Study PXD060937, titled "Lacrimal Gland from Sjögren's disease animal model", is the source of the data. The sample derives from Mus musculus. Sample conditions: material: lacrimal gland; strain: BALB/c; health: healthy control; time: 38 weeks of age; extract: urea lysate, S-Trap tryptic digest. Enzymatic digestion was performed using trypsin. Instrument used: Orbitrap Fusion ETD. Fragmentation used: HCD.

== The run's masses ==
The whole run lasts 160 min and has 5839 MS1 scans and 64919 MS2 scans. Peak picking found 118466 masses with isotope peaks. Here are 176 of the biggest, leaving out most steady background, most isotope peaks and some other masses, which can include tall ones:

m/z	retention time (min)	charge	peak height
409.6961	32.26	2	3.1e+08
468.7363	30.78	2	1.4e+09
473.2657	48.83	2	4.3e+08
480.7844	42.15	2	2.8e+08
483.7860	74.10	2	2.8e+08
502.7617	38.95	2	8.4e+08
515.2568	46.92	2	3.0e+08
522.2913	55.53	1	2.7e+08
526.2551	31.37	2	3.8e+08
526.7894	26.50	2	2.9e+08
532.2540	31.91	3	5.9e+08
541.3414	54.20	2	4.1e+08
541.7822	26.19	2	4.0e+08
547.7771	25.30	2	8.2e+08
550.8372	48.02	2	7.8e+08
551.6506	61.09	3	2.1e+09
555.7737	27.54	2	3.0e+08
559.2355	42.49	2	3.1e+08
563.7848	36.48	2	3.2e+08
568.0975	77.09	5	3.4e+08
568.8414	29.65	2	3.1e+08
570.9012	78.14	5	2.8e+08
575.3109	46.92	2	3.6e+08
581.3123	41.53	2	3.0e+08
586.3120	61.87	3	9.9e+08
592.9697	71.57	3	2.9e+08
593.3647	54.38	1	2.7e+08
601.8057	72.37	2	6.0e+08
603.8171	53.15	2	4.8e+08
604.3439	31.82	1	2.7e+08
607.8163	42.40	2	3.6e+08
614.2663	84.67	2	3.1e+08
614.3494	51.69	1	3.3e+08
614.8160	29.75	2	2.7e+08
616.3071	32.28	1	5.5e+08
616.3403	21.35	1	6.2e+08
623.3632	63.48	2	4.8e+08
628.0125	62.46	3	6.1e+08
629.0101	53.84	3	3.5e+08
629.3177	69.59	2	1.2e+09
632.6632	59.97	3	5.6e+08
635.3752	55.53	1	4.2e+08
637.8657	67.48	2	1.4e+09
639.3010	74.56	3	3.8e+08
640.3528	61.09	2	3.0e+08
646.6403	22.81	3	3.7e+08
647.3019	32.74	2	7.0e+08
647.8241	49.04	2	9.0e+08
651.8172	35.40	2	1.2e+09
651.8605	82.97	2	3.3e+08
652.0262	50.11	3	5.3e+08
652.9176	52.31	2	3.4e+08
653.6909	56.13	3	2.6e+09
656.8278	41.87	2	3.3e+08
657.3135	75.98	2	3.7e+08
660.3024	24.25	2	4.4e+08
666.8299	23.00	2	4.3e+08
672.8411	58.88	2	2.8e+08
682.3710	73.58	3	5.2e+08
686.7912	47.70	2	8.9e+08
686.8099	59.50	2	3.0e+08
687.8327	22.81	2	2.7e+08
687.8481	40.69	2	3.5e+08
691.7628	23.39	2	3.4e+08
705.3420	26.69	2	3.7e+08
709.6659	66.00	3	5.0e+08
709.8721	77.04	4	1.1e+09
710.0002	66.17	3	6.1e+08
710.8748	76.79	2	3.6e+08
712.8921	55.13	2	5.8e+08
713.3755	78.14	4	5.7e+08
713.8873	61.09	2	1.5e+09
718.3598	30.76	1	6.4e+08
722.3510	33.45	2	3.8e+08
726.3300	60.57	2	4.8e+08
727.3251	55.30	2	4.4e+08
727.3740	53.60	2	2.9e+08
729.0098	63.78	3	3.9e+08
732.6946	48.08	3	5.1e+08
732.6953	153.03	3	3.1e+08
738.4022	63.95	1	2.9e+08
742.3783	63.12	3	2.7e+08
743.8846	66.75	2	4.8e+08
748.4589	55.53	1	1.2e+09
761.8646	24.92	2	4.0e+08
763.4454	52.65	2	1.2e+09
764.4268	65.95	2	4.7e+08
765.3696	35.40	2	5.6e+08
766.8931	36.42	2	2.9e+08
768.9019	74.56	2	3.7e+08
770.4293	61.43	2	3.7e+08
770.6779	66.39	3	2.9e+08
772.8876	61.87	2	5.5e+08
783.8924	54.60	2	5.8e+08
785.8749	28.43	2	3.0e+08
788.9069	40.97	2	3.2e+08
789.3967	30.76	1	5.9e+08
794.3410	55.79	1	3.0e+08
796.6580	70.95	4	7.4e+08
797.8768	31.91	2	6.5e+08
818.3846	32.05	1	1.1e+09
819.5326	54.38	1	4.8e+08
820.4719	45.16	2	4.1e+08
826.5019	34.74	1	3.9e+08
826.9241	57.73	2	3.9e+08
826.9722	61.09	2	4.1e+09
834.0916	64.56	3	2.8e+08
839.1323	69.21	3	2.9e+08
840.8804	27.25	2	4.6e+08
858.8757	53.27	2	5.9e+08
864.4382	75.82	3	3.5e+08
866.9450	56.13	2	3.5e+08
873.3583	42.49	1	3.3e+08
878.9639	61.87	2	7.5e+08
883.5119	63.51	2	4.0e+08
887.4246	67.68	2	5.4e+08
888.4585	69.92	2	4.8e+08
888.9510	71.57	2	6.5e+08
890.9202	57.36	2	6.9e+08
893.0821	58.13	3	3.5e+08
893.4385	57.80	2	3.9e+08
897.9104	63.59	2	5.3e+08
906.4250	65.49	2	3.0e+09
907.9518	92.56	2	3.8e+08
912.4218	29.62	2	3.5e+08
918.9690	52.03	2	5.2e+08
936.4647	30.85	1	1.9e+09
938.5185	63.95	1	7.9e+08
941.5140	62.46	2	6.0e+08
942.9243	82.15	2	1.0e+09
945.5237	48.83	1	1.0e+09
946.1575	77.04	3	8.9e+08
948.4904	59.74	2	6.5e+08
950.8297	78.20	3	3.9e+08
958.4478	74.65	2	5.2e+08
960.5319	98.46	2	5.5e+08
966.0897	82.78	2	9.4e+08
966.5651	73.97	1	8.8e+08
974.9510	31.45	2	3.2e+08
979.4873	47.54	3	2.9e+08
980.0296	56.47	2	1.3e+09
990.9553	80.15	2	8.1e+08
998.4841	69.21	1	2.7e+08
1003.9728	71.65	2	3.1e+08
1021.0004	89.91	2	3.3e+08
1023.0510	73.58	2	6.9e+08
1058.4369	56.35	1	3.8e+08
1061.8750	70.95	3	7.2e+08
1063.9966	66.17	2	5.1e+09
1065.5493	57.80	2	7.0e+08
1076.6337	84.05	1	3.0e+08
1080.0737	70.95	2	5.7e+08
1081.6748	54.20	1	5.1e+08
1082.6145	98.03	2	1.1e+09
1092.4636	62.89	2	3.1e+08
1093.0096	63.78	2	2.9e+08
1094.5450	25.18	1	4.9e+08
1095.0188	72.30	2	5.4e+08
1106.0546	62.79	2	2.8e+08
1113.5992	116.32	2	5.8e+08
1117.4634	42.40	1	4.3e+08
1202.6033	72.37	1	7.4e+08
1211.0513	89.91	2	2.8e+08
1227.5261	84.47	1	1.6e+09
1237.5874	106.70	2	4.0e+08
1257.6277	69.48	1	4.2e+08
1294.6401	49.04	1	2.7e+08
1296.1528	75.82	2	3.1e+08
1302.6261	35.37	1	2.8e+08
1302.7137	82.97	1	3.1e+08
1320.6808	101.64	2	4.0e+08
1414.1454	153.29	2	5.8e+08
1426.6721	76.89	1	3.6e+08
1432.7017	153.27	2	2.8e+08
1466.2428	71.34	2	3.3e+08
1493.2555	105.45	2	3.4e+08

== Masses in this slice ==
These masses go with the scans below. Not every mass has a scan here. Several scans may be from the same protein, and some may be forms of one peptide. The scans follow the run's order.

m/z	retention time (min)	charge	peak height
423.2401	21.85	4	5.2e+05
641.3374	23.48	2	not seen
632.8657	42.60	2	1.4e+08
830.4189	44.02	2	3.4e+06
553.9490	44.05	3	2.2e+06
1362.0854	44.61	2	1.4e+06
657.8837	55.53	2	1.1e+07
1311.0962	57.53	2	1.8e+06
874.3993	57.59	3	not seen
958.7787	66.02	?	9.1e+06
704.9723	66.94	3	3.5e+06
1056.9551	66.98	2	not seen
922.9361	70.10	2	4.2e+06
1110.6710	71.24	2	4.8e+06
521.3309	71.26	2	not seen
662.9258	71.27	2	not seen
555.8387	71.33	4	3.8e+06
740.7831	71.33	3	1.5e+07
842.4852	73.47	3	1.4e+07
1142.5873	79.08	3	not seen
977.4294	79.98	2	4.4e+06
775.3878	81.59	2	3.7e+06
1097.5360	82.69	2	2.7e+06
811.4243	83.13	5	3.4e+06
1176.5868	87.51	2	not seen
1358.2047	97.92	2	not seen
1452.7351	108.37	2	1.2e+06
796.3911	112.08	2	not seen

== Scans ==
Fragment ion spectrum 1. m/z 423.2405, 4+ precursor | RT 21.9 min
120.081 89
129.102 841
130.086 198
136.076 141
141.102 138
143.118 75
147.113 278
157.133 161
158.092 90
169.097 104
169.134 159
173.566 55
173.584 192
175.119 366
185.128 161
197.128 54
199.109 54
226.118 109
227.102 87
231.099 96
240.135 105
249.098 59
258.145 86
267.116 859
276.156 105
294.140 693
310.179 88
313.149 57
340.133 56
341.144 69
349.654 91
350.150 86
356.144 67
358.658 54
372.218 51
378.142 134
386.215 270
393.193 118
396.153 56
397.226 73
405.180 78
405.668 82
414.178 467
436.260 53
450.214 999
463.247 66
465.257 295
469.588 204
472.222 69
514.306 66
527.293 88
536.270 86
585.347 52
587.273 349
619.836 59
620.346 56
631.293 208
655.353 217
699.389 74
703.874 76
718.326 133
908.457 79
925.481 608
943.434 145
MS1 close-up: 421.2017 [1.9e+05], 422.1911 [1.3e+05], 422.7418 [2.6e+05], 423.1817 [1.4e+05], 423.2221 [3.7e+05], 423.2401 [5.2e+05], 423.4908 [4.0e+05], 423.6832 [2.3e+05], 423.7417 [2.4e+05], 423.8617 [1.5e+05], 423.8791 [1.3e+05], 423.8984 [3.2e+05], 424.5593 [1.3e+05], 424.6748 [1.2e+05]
Peak assignments: 157.133 = a2 | 158.092 = y1-NH3 | 175.119 = y1 | 185.128 = b2 | 226.118 = int. PAG | 341.144 = int. PEN | 386.215 = y3 | 463.247 = y8++ | 469.588 = y13+++ | 514.306 = y4 | 527.293 = y9++ | 585.347 = y5 | 619.836 = y11++ | 620.346 = b7-NH3 | 655.353 = y12++ | 699.389 = y6 | 703.874 = y13++ | 908.457 = y8-NH3 | 925.481 = y8
Peptide call: LAVPAGQKPENAKPNR (prob. 99%)

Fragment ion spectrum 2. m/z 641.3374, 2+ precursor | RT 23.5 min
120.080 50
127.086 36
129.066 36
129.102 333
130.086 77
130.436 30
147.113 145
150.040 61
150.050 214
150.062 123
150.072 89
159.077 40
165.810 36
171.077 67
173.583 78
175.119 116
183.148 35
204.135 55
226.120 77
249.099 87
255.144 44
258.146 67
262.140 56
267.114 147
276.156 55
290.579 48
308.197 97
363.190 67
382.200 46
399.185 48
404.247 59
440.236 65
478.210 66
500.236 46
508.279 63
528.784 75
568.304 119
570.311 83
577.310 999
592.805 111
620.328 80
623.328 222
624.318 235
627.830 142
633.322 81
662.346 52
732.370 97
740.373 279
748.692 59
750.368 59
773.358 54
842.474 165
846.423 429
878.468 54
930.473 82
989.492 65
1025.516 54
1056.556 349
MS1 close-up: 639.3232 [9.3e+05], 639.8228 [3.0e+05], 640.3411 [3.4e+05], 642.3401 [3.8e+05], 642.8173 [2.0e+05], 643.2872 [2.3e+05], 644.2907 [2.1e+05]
Peak assignments: 129.066 = b2 | 129.102 = y1-H2O | 130.086 = y1-NH3 | 147.113 = y1 | 226.120 = b3 | 258.146 = y2-H2O | 276.156 = y2 | 308.197 = int. PPL | 404.247 = y3 | 528.784 = y9++ | 568.304 = y10-H2O++ | 577.310 = y10++ | 620.328 = y5 | 662.346 = b7 | 846.423 = y7 | 989.492 = b10-NH3 | 1056.556 = y9
Peptide call: GAPPLPESEKEK (prob. 99%)

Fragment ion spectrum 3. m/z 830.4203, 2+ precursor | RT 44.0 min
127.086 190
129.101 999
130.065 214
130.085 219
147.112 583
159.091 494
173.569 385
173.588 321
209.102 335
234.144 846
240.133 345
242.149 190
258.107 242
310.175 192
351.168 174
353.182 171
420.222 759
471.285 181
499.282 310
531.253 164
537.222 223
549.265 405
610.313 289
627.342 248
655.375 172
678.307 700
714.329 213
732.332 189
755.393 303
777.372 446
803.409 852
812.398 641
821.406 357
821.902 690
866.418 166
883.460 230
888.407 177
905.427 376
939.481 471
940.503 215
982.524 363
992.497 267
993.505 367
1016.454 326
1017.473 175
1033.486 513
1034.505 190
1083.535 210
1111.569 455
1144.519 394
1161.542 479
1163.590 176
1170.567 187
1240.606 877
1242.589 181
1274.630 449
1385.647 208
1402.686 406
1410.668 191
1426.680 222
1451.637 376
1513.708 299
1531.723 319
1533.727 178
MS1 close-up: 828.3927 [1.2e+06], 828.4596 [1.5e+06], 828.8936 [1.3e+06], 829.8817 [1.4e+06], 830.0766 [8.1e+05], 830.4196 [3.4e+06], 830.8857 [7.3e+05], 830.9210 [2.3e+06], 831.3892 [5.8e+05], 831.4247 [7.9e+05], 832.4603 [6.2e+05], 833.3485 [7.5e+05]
Peak assignments: 129.101 = y1-H2O | 130.085 = y1-NH3 | 147.112 = y1 | 159.091 = imm. W | 234.144 = y2 | 240.133 = b2-H2O | 242.149 = int. QL | 258.107 = int. EQ | 420.222 = y3 | 471.285 = a4 | 499.282 = b4 | 531.253 = y4-H2O | 549.265 = y4 | 610.313 = b5-NH3 | 627.342 = b5 | 678.307 = y5 | 755.393 = b6 | 777.372 = y6 | 821.406 = precursor-H2O++ | 821.902 = precursor-NH3++ | 866.418 = b7-NH3 | 883.460 = b7 | 888.407 = y7-NH3 | 905.427 = y7 | 982.524 = b8 | 1016.454 = y8-NH3 | 1033.486 = y8 | 1111.569 = b9 | 1144.519 = y9-NH3 | 1161.542 = y9 | 1240.606 = b10 | 1274.630 = y10 | 1385.647 = y11-NH3 | 1402.686 = y11 | 1426.680 = b11 | 1513.708 = b12 | 1531.723 = y12
Peptide call: KEQLQQQVEEWSK (prob. 99%)

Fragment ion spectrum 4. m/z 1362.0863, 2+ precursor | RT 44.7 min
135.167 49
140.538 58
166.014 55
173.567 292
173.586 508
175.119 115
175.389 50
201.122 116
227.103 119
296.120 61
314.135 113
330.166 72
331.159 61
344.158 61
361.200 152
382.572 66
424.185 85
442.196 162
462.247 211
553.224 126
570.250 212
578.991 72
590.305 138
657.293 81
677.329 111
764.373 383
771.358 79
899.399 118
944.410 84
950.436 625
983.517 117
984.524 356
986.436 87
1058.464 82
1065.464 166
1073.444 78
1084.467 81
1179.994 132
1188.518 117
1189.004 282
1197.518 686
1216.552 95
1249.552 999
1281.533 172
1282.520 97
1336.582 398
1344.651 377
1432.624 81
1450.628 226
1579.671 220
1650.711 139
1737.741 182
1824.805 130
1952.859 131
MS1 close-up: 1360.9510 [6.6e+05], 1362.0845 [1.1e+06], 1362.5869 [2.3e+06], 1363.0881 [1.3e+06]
Peak assignments: 175.119 = y1 | 201.122 = b2 | 227.103 = int. EP | 314.135 = int. PES | 330.166 = b3 | 344.158 = int. SQQ | 361.200 = y2 | 442.196 = int. PESQ | 462.247 = y3 | 570.250 = int. PESQQ | 590.305 = y4 | 677.329 = y5 | 764.373 = y6 | 771.358 = b7 | 899.399 = b8 | 950.436 = y8 | 986.436 = b9 | 1065.464 = y9 | 1084.467 = y20++ | 1188.518 = y22-H2O++ | 1189.004 = y22-NH3++ | 1197.518 = y22++ | 1249.552 = y11 | 1336.582 = y12 | 1432.624 = y13-H2O | 1450.628 = y13 | 1579.671 = y14 | 1650.711 = y15 | 1737.741 = y16 | 1952.859 = y18
Peptide call: SLEPESQQSSAENSPSDGESSQTWR (prob. 99%)

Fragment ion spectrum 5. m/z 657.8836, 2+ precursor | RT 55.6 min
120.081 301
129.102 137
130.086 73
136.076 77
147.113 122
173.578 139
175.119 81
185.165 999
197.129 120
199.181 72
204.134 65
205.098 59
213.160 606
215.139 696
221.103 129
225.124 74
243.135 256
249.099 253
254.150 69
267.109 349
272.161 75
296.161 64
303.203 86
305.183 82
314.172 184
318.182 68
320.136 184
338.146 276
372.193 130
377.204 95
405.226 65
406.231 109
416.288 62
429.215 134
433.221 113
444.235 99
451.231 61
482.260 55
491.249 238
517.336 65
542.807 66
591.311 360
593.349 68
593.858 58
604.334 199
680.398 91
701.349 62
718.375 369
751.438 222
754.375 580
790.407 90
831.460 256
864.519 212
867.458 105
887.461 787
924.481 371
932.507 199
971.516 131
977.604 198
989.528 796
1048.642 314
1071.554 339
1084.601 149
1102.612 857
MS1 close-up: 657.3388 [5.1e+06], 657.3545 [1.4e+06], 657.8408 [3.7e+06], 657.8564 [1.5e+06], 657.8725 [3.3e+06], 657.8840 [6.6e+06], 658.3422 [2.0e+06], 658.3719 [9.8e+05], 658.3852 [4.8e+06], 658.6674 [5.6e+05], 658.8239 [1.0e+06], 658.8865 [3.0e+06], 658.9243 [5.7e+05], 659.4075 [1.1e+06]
Peak assignments: 129.102 = y1-H2O | 130.086 = y1-NH3 | 147.113 = y1 | 185.165 = a2 | 213.160 = b2 | 254.150 = int. LGT-H2O | 272.161 = int. LGT | 377.204 = y3 | 491.249 = y4 | 542.807 = y10-H2O++ | 604.334 = y5 | 701.349 = y6-NH3 | 718.375 = y6 | 831.460 = y7 | 932.507 = y8 | 971.516 = y9-H2O | 989.528 = y9 | 1084.601 = y10-H2O | 1102.612 = y10
Peptide call: VILGTLNLNTEK (prob. 99%)
Likely also present: EHALLAYTLGVK [z=2] - 267.109 = b2 | 303.203 = y3 | 338.146 = b3 | 416.288 = y4 | 451.231 = b4 | 517.336 = y5 | 680.398 = y6 | 751.438 = y7 | 864.519 = y8 | 977.604 = y9 | 1048.642 = y10

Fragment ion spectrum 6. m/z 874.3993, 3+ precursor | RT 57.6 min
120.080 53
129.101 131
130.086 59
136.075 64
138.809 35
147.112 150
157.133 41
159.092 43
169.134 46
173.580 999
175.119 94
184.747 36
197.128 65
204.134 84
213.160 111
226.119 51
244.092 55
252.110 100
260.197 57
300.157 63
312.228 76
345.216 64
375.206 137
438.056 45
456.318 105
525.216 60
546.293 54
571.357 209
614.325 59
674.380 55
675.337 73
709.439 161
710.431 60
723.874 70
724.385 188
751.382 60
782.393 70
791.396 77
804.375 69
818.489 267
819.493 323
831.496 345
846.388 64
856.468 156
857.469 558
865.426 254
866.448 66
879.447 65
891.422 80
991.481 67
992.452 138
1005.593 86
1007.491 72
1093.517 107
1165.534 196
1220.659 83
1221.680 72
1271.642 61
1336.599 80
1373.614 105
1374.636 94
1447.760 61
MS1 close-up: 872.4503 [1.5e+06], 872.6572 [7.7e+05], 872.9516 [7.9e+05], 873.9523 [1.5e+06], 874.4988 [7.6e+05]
Peak assignments: 129.101 = y1-H2O | 130.086 = y1-NH3 | 147.112 = y1 | 204.134 = y2 | 226.119 = b2 | 525.216 = b5-NH3 | 546.293 = y6 | 675.337 = y7 | 751.382 = b7-NH3 | 804.375 = y8 | 879.447 = b8-H2O | 891.422 = y9 | 992.452 = y10 | 1093.517 = y11
Peptide call: QPANMILETGQESETTSEEAGDVGK (prob. 90%)

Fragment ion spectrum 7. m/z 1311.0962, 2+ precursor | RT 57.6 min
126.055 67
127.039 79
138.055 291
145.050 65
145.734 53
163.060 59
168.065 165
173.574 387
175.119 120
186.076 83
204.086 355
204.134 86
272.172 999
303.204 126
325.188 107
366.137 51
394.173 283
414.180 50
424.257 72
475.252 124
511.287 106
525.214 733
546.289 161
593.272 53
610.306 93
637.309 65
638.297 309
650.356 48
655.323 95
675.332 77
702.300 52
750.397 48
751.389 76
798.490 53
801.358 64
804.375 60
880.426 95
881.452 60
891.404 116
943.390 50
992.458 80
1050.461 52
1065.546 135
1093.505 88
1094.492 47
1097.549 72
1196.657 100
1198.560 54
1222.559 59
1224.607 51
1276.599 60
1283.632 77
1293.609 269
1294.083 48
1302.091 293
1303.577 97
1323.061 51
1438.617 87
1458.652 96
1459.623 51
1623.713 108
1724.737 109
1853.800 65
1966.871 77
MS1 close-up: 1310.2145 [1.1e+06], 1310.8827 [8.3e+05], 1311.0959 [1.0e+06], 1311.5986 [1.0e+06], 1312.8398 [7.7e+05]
The same neutral mass as scan 6, in a different charge state and at about the same time. Recurring here: that scan's y2, y6, y7, y8, y9, y10 and y11.
Peak assignments: 204.134 = y2 | 303.204 = y3 | 394.173 = b4-NH3 | 414.180 = int. PANM | 475.252 = y5 | 525.214 = b5-NH3 | 546.289 = y6 | 637.309 = b6-H2O | 638.297 = b6-NH3 | 655.323 = b6 | 675.332 = y7 | 750.397 = b7-H2O | 751.389 = b7-NH3 | 804.375 = y8 | 880.426 = b8-NH3 | 891.404 = y9 | 992.458 = y10 | 1093.505 = y11 | 1198.560 = y23++ | 1222.559 = y12 | 1302.091 = precursor-H2O++ | 1438.617 = y14 | 1623.713 = y16 | 1724.737 = y17 | 1853.800 = y18 | 1966.871 = y19
Peptide call: QPANMILETGQESETTSEEAGDVGK (prob. 99%)

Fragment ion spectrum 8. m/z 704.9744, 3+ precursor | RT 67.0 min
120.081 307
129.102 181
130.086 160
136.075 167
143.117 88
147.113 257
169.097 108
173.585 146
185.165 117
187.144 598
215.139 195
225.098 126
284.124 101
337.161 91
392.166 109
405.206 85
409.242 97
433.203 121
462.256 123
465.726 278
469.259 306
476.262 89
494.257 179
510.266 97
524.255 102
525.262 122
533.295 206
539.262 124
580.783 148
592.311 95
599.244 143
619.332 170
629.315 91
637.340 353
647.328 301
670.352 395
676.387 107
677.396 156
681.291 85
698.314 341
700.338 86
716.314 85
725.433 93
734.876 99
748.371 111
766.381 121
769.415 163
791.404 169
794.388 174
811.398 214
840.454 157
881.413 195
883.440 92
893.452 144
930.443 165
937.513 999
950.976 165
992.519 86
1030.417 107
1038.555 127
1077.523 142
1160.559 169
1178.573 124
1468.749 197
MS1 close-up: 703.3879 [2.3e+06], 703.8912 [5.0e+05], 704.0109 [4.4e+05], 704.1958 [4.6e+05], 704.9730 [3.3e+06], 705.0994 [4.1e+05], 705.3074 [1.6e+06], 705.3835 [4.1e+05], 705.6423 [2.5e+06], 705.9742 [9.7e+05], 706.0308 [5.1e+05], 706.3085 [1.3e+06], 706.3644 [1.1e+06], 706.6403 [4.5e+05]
Peak assignments: 129.102 = y1-H2O | 130.086 = y1-NH3 | 136.075 = imm. Y | 147.113 = y1 | 337.161 = b3 | 392.166 = int. PMY | 409.242 = y3 | 433.203 = b8-NH3++ | 599.244 = b5 | 637.340 = y5 | 681.291 = b6-NH3 | 698.314 = b6 | 748.371 = y6-H2O | 766.381 = y6 | 811.398 = b7 | 881.413 = y7 | 1030.417 = y8
Peptide call: QAHLC(mmts)VLASNC(mmts)DEPMYVK (prob. 99%)

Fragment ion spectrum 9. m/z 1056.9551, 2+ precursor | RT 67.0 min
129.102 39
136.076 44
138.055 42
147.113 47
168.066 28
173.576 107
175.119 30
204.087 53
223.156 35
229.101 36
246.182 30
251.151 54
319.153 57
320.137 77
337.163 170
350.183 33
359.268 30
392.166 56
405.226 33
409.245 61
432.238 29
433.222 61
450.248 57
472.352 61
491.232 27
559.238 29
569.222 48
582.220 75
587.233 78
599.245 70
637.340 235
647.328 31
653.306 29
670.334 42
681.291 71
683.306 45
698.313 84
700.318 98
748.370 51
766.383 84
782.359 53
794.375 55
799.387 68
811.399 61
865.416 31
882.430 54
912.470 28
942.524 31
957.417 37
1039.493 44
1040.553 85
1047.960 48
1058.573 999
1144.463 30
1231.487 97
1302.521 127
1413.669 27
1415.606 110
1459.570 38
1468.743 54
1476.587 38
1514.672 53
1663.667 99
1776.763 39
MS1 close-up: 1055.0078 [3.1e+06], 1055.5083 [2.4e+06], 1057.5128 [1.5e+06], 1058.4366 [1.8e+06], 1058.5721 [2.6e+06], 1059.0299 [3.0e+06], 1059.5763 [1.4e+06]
Same neutral mass as scan 8, in a different charge state and at about the same time. The peaks in common include that scan's b3, b5, b6, b7, y1, y3, y5 and y6.
Peak assignments: 129.102 = y1-H2O | 136.076 = imm. Y | 147.113 = y1 | 223.156 = int. HL-CO | 229.101 = int. PM | 246.182 = y2 | 251.151 = int. HL | 319.153 = b3-H2O | 320.137 = b3-NH3 | 337.163 = b3 | 392.166 = int. PMY | 409.245 = y3 | 432.238 = b4-H2O | 433.222 = b4-NH3 | 450.248 = b4 | 491.232 = int. PMYV | 582.220 = b5-NH3 | 599.245 = b5 | 637.340 = y5 | 681.291 = b6-NH3 | 698.313 = b6 | 748.370 = y6-H2O | 766.383 = y6 | 794.375 = b7-NH3 | 811.399 = b7 | 865.416 = b8-NH3 | 882.430 = b8 | 957.417 = y16++ | 1047.960 = precursor-H2O++ | 1231.487 = y10 | 1302.521 = y11 | 1415.606 = y12 | 1476.587 = b13 | 1514.672 = y13 | 1663.667 = y14 | 1776.763 = y15
Peptide call: QAHLC(mmts)VLASNC(mmts)DEPMYVK (prob. 99%)

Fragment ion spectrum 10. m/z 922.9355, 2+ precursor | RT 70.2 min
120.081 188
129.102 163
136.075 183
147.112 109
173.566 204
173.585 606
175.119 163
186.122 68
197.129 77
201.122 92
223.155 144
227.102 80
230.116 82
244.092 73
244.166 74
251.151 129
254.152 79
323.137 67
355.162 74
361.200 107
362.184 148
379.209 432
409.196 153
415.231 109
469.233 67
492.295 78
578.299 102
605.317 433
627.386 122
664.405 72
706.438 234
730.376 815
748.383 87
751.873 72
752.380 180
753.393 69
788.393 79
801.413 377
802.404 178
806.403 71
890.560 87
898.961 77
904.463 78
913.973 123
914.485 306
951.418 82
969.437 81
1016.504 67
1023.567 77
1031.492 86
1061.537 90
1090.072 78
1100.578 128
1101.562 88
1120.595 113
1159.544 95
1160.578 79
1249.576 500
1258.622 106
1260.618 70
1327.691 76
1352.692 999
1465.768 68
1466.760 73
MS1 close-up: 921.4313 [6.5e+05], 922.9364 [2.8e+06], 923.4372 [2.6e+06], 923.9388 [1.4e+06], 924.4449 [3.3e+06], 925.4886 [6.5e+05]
Peak assignments: 129.102 = a2 | 147.112 = y1 | 186.122 = y2-H2O | 230.116 = int. TAG | 244.092 = int. GEG | 254.152 = int. PGV | 355.162 = int. PEQ | 578.299 = b7-H2O | 730.376 = y7 | 801.413 = y8 | 1100.578 = y10 | 1249.576 = y11
Peptide call: VGEGPGVC(mmts)WLAPEQTAGK (prob. 90%)

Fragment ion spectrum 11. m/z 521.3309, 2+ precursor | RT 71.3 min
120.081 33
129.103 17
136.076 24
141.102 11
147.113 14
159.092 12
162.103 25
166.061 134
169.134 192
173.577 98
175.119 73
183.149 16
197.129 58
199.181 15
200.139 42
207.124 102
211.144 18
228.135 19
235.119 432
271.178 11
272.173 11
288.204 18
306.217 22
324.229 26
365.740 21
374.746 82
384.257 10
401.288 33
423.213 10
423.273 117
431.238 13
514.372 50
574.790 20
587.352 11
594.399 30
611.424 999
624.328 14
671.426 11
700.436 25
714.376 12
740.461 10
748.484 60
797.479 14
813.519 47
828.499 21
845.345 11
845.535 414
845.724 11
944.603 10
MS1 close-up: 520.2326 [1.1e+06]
Peak assignments: 169.134 = a2 | 175.119 = y1 | 183.149 = int. PI-CO | 197.129 = b2 | 207.124 = int. PH-CO | 211.144 = int. PI | 235.119 = int. PH | 271.178 = y2-NH3 | 288.204 = y2 | 306.217 = y5++ | 324.229 = int. PIL | 374.746 = y6++ | 384.257 = y3-NH3 | 401.288 = y3 | 423.273 = y7++ | 431.238 = b4 | 514.372 = y4 | 594.399 = y5-NH3 | 611.424 = y5 | 671.426 = int. PHPILI | 748.484 = y6 | 845.535 = y7 | 944.603 = y8
Peptide call: PVPHPILIR (prob. 99%)

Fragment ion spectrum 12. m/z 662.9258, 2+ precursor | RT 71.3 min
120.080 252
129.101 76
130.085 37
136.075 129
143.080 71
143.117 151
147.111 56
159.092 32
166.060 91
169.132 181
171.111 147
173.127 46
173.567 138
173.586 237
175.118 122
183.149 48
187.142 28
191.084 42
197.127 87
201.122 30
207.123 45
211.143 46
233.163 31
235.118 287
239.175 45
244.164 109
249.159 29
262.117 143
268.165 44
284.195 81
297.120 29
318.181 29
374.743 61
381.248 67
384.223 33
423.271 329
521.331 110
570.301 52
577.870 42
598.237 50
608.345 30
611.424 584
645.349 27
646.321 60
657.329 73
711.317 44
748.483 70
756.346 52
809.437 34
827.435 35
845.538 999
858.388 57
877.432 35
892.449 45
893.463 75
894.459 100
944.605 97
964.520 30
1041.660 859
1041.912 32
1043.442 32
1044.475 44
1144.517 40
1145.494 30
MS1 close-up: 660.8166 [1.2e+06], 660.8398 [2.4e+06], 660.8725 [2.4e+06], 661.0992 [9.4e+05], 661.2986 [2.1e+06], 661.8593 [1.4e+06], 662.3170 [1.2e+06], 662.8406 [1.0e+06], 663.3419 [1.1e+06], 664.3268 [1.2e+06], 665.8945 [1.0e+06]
Relative to scan 11, the neutral mass is about 283.19 Da heavier. The peaks in common include scan 11's y1, y5, y6, y6++, y7, y7++ and y8.
Peak assignments: 143.117 = a2 | 169.132 = int. PV-CO | 171.111 = b2 | 175.118 = y1 | 183.149 = int. LP-CO | 197.127 = int. PV | 207.123 = int. PH-CO | 211.143 = int. LP | 235.118 = int. PH | 284.195 = b3 | 374.743 = y6++ | 381.248 = b4 | 423.271 = y7++ | 521.331 = y9++ | 577.870 = y10++ | 611.424 = y5 | 748.483 = y6 | 845.538 = y7 | 944.605 = y8 | 1041.660 = y9
Peptide call: GLLPVPHPILIR (prob. 99%)

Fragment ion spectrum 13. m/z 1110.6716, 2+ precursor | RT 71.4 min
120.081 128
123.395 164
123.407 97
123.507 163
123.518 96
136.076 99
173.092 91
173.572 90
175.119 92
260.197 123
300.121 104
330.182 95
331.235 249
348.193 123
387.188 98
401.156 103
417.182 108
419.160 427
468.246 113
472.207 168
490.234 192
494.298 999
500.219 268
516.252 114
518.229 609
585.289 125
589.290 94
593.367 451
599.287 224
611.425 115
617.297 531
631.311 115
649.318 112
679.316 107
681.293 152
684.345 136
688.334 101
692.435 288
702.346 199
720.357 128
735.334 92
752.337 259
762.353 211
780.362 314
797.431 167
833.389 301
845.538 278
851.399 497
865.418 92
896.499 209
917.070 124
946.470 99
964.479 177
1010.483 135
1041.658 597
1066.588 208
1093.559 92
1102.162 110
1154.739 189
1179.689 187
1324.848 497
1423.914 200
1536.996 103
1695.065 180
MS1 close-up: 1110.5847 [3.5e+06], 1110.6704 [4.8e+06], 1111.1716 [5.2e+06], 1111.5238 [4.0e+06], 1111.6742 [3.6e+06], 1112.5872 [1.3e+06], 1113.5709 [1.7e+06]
Relative to scan 12, this peptide measures about 895.49 Da heavier. Recurring here: that scan's y1, y5, y7 and y9. Shifted by that mass: that scan's b3 to 1179.689 (b11 here).
Peak assignments: 120.081 = imm. F | 175.119 = y1 | 611.425 = y5 | 684.345 = b6 | 797.431 = b7 | 845.538 = y7 | 896.499 = b8 | 1041.658 = y9 | 1102.162 = precursor-NH3++ | 1154.739 = y10 | 1179.689 = b11 | 1324.848 = y12 | 1423.914 = y13 | 1536.996 = y14 | 1695.065 = y16
Peptide call: FLQHGTLVGLLPVPHPILIR (prob. 90%)

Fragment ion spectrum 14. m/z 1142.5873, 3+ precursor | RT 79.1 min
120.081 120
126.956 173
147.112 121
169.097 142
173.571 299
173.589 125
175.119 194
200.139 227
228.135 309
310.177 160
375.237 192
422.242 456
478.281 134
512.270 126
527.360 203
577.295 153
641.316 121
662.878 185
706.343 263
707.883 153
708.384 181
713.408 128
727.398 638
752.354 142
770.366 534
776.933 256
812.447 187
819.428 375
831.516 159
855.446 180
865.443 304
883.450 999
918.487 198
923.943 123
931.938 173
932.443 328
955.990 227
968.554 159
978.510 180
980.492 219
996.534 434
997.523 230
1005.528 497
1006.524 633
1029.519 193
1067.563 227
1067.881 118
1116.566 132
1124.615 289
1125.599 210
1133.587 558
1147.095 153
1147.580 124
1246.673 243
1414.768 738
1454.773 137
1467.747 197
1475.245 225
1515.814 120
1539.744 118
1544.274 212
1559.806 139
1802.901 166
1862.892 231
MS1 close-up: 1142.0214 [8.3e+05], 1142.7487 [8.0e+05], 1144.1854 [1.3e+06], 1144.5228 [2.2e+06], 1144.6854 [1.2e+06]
Peak assignments: 169.097 = int. PA | 175.119 = y1 | 228.135 = int. VAG | 375.237 = y3 | 577.295 = y5 | 662.878 = b12++ | 706.343 = y6 | 707.883 = y13++ | 708.384 = y13++ isotope | 727.398 = b13++ | 776.933 = b14++ | 812.447 = b15++ | 819.428 = y7 | 831.516 = b8 | 918.487 = y8 | 955.990 = b18++ | 997.523 = b19-H2O++ | 1005.528 = y9 | 1006.524 = b19++ | 1116.566 = y10-NH3 | 1133.587 = y10 | 1147.095 = b22++ | 1246.673 = y11 | 1414.768 = y13 | 1515.814 = y14 | 1802.901 = y17
Peptide call: VPAHISLLHVEQEVAGDDTPALQSVLESDTVR (prob. 99%)

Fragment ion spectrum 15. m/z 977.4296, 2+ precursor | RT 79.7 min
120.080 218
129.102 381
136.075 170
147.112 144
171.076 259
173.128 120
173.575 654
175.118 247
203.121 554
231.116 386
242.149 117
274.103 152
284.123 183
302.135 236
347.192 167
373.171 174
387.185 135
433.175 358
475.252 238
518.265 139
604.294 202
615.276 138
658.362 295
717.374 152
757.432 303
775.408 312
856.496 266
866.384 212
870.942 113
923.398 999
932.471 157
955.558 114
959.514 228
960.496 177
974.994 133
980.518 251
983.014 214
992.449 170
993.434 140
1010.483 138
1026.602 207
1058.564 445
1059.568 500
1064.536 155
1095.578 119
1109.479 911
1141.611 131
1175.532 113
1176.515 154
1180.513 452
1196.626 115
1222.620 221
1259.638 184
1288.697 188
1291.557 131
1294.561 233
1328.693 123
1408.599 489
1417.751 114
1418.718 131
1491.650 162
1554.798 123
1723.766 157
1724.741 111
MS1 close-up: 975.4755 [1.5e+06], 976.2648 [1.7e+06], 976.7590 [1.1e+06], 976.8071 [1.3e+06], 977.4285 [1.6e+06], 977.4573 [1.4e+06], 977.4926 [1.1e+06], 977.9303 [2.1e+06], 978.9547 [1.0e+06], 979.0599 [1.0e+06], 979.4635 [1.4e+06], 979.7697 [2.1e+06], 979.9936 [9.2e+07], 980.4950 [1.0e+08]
Peak assignments: 129.102 = y1-H2O | 147.112 = y1 | 203.121 = a2 | 231.116 = b2 | 284.123 = int. VSD-H2O | 302.135 = int. VSD | 347.192 = y3 | 433.175 = b4 | 475.252 = y4 | 604.294 = y5 | 717.374 = y6 | 866.384 = y7 | 923.398 = y8 | 1109.479 = y9 | 1180.513 = y10 | 1294.561 = y11 | 1408.599 = y12 | 1723.766 = y15
Peptide call: MVSDINNAWGC(mmts)LEQAEK (prob. 99%)

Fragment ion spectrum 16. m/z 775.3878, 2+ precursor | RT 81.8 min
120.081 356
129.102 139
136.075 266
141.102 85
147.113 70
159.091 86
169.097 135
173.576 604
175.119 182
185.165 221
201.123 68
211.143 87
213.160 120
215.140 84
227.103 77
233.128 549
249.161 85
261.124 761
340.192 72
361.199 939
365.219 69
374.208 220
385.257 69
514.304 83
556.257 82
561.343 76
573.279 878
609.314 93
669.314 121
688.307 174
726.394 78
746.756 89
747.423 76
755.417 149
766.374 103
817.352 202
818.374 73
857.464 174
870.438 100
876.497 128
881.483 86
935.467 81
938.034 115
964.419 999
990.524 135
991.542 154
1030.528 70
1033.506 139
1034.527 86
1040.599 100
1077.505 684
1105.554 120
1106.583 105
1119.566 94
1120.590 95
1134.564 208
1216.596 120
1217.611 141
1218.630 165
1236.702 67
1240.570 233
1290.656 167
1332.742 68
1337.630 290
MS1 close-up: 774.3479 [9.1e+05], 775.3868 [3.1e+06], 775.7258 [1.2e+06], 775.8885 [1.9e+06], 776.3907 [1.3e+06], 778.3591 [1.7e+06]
Peak assignments: 120.081 = imm. F | 136.075 = imm. Y | 159.091 = imm. W | 175.119 = y1 | 185.165 = a2 | 211.143 = int. LP | 213.160 = b2 | 233.128 = int. PY-CO | 261.124 = int. PY | 361.199 = y2 | 374.208 = int. LPY | 556.257 = y4-NH3 | 573.279 = y4 | 669.314 = y10++ | 688.307 = y5 | 817.352 = y6 | 964.419 = y7 | 1077.505 = y8 | 1240.570 = y9 | 1337.630 = y10
Peptide call: VLPYIFEDPDWR (prob. 99%)

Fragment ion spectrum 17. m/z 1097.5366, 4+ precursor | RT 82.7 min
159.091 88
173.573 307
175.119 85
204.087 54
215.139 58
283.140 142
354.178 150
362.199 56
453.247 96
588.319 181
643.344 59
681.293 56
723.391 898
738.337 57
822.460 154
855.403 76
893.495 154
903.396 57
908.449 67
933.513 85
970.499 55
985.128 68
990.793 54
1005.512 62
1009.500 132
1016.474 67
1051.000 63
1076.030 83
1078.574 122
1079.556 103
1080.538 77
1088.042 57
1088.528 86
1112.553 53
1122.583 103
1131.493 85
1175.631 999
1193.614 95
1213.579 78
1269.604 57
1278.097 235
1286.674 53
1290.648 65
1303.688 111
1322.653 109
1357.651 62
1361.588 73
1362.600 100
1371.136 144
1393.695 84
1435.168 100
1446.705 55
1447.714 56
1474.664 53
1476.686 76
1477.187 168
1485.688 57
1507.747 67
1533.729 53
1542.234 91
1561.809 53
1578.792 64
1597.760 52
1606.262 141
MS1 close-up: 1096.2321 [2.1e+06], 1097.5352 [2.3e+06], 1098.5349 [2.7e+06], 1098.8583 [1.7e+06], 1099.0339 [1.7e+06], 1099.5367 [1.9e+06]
Peak assignments: 159.091 = imm. W | 175.119 = y1 | 215.139 = int. TL | 283.140 = int. QPG | 354.178 = int. PGQA | 362.199 = y7++ | 453.247 = int. PGQAV | 588.319 = y12++ | 643.344 = y13-H2O++ | 681.293 = b11++ | 723.391 = y7 | 822.460 = y8 | 893.495 = y9 | 990.793 = b24+++ | 1078.574 = y11 | 1131.493 = b9 | 1175.631 = y12 | 1213.579 = b20++ | 1278.097 = b21++ | 1286.674 = y13-NH3 | 1303.688 = y13 | 1371.136 = b22++ | 1435.168 = b23++ | 1474.664 = b12 | 1476.686 = b24-H2O++ | 1477.187 = b24-NH3++ | 1485.688 = b24++ | 1533.729 = b25-NH3++ | 1542.234 = b25++ | 1597.760 = b26-NH3++ | 1606.262 = b26++
Peptide call: ETREEEELDTEILEVFHPTQEWQTLQPGQAVPAGSHVR with an M+1 precursor (prob. 90%)

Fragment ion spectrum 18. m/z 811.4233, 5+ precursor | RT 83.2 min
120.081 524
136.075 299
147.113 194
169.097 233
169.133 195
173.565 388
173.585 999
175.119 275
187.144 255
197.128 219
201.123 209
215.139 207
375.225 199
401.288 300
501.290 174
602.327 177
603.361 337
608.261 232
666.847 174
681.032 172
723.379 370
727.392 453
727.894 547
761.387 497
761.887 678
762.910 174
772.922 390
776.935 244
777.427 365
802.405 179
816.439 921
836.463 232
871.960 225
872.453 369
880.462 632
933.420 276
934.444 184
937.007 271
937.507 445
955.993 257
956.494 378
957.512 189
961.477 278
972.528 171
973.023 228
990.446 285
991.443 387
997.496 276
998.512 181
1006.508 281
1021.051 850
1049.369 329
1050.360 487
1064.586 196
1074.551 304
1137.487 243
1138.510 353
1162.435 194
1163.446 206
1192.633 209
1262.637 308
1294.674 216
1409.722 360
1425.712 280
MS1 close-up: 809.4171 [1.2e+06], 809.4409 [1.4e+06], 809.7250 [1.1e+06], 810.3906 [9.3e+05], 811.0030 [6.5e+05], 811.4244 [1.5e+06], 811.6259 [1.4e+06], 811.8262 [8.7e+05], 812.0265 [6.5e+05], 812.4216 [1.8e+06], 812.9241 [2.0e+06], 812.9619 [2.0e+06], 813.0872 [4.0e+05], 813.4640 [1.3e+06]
Peak assignments: 169.133 = a2 | 175.119 = y1 | 197.128 = b2 | 401.288 = y3 | 501.290 = y8++ | 602.327 = y10++ | 666.847 = y11++ | 681.032 = y18+++ | 723.379 = y12++ | 727.392 = b13++ | 727.894 = b13++ isotope | 772.922 = y13++ | 776.935 = b14++ | 816.439 = y14++ | 871.960 = y15-NH3++ | 880.462 = y15++ | 937.007 = y16++ | 937.507 = y16++ isotope | 955.993 = b18++ | 956.494 = b18++ isotope | 972.528 = y17++ | 973.023 = y17++ isotope | 997.496 = b19-H2O++ | 1006.508 = b19++ | 1021.051 = y18++ | 1074.551 = y29+++
Peptide call: VPAHISLLHVEQEVAGDDTPALQSVLESDTVREDLLR with an M+1 precursor (prob. 90%)

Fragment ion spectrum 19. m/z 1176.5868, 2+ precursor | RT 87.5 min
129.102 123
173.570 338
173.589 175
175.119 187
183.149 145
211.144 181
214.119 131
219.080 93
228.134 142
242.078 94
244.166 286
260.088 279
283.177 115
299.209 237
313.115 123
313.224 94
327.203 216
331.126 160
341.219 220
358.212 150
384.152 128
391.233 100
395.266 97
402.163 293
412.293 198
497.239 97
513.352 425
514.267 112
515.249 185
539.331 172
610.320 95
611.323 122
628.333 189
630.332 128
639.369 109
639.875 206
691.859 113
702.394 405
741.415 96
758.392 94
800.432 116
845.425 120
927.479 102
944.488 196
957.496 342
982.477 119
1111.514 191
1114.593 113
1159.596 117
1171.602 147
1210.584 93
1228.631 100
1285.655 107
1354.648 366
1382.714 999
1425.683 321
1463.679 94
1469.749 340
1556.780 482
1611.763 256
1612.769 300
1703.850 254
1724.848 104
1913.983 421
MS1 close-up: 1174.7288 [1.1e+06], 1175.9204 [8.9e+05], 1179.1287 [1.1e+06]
Peak assignments: 129.102 = y1-H2O | 244.166 = y2 | 391.233 = y3 | 610.320 = b7-H2O | 611.323 = y5 | 628.333 = b7 | 741.415 = b8 | 758.392 = y6 | 845.425 = y7 | 927.479 = b9 | 982.477 = y8 | 1111.514 = y9 | 1210.584 = y10 | 1354.648 = y12 | 1425.683 = y13 | 1611.763 = y14 | 1612.769 = y14 isotope | 1724.848 = y15
Peptide call: LAGGSLELWAGSVEHSFGYFPK (prob. 90%); LAGGSELLWAGSVEHSFGYFPK (prob. 10%)
The peaks leave doubt about the order of one residue pair.

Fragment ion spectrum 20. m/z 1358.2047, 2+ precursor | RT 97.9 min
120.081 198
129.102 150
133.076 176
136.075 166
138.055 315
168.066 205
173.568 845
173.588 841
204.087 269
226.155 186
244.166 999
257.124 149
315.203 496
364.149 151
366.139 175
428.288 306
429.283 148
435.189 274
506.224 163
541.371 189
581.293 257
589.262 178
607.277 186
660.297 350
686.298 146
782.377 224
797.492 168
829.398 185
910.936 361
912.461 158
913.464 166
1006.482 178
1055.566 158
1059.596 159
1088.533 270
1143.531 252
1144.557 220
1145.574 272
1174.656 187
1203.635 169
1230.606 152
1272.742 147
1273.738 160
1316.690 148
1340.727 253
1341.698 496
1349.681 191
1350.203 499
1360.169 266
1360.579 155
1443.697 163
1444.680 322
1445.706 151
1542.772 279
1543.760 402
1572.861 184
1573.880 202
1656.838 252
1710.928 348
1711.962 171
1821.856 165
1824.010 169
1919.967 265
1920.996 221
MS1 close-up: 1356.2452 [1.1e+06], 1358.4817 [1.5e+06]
Peak assignments: 120.081 = imm. F | 129.102 = y1-H2O | 136.075 = imm. Y | 226.155 = y2-H2O | 244.166 = y2 | 315.203 = y3 | 364.149 = b3 | 428.288 = y4 | 435.189 = b4 | 506.224 = b5 | 541.371 = y5 | 589.262 = b6-H2O | 607.277 = b6 | 660.297 = b7-H2O | 797.492 = y7 | 1006.482 = b10 | 1143.531 = b11 | 1144.557 = b21++ | 1272.742 = y11 | 1273.738 = y11 isotope | 1349.681 = precursor-NH3++ | 1443.697 = b14 | 1542.772 = b15 | 1572.861 = y14
Peptide call: DTFAATASQLHSNVVNYVQQILAPK (prob. 99%)

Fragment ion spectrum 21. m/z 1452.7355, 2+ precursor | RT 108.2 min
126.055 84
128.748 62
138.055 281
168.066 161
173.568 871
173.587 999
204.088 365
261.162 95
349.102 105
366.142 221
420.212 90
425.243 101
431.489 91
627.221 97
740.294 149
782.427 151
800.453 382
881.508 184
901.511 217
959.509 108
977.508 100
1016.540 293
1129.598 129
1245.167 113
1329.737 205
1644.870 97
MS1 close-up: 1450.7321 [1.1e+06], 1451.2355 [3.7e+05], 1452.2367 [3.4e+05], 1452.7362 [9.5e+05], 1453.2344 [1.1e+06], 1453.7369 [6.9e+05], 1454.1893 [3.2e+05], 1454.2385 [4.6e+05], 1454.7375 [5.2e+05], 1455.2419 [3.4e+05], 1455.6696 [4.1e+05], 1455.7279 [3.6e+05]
Peak assignments: 349.102 = int. C(mmts)AQ | 420.212 = y4 | 425.243 = int. PVLD | 627.221 = b5 | 740.294 = b6 | 782.427 = y8-H2O | 800.453 = y8 | 901.511 = y9 | 1016.540 = y10 | 1129.598 = y11 | 1329.737 = y13 | 1644.870 = y16
Peptide call: FMC(mmts)AQLPNPVLDSISIIDTPGILSGEK (prob. 90%)

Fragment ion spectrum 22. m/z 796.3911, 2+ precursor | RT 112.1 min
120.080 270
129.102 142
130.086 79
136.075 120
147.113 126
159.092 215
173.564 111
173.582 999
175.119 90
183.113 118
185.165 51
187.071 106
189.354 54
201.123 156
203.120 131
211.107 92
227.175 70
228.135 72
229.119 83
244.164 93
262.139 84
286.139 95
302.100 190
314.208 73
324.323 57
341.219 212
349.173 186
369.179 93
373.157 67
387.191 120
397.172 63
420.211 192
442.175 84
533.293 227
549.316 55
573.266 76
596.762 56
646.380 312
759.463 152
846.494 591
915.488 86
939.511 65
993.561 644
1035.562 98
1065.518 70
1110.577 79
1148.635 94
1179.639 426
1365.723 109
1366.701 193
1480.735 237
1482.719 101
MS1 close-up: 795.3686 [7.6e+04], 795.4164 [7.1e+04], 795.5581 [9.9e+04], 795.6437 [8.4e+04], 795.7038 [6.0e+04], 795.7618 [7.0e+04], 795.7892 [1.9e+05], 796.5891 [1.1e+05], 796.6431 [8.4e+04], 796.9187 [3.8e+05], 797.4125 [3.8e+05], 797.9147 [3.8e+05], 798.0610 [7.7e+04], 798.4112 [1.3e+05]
Peak assignments: 120.080 = imm. F | 129.102 = y1-H2O | 130.086 = y1-NH3 | 147.113 = y1 | 159.092 = imm. W | 201.123 = a2 | 211.107 = b2-H2O | 229.119 = b2 | 262.139 = y2 | 286.139 = b3 | 349.173 = y3
Peptide call: VEGPEEIRWFSDK (prob. 70%)
Likely also present: INGEWFSILLASDK [z=2] - 228.135 = b2 | 420.211 = y4 | 533.293 = y5 | 646.380 = y6 | 759.463 = y7 | 846.494 = y8 | 993.561 = y9 | 1179.639 = y10

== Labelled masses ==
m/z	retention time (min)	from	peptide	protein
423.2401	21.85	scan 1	LAVPAGQKPENAKPNR	Slc38a10
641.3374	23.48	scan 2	GAPPLPESEKEK	Slc38a10
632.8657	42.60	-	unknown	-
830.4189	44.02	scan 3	KEQLQQQVEEWSK	Mia3
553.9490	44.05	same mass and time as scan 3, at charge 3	KEQLQQQVEEWSK	Mia3
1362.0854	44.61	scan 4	SLEPESQQSSAENSPSDGESSQTWR	Hid1
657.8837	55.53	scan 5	VILGTLNLNTEK	Mia3
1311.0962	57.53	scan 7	QPANMILETGQESETTSEEAGDVGK	Mia3
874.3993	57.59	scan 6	QPANMILETGQESETTSEEAGDVGK	Mia3
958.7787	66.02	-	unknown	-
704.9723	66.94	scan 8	QAHLC(mmts)VLASNC(mmts)DEPMYVK	Rps12
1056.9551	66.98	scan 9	QAHLC(mmts)VLASNC(mmts)DEPMYVK	Rps12
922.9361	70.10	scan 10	VGEGPGVC(mmts)WLAPEQTAGK	Rnpep
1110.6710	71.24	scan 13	FLQHGTLVGLLPVPHPILIR	Hid1
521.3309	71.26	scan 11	PVPHPILIR	Hid1
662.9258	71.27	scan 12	GLLPVPHPILIR	Hid1
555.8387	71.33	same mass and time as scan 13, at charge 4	FLQHGTLVGLLPVPHPILIR	Hid1
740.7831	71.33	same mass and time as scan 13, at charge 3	FLQHGTLVGLLPVPHPILIR	Hid1
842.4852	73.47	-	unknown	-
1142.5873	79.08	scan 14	VPAHISLLHVEQEVAGDDTPALQSVLESDTVR	Abcf3
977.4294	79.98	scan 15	MVSDINNAWGC(mmts)LEQAEK	Actn1
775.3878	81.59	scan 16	VLPYIFEDPDWR	Hid1
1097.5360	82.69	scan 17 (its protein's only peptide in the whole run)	ETREEEELDTEILEVFHPTQEWQTLQPGQAVPAGSHVR with an M+1 precursor	Sil1 (rests on one peptide)
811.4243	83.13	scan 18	VPAHISLLHVEQEVAGDDTPALQSVLESDTVREDLLR with an M+1 precursor	Abcf3
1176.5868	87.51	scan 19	LAGGSLELWAGSVEHSFGYFPK	Mia3
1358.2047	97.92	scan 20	DTFAATASQLHSNVVNYVQQILAPK	Rnpep
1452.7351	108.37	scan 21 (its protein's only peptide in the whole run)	FMC(mmts)AQLPNPVLDSISIIDTPGILSGEK	Ehd1 (rests on one peptide)
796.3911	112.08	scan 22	VEGPEEIRWFSDK (uncertain)	Clybl, if the peptide is right

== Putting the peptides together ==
- Scans 1 and 2: 2 peptides of Solute carrier family 38 member 10 (Slc38a10, Q5I012). These scans cover residues 538-549 and 995-1010 of its 1090 residues.
- Scans 3, 5, 6, 7 and 19: 4 peptides of Transport and Golgi organization protein 1 homolog (Mia3, Q8BI84). These scans cover residues 78-99, 742-753, 756-780 and 1387-1399 of its 1930 residues.
- Scans 4, 11, 12, 13 and 16: 5 peptides of Protein HID1 (Hid1, Q8R1F6). These scans cover residues 104-115, 640-664 and 726-745 of its 788 residues.
- Scans 10 and 20: 2 peptides of Aminopeptidase B (Rnpep, Q8VCT3). These scans cover residues 144-161 and 624-648 of its 650 residues.
- Scans 14 and 18: 2 peptides of ATP-binding cassette sub-family F member 3 (Abcf3, Q8K268). These scans cover residues 230-266 of its 709 residues.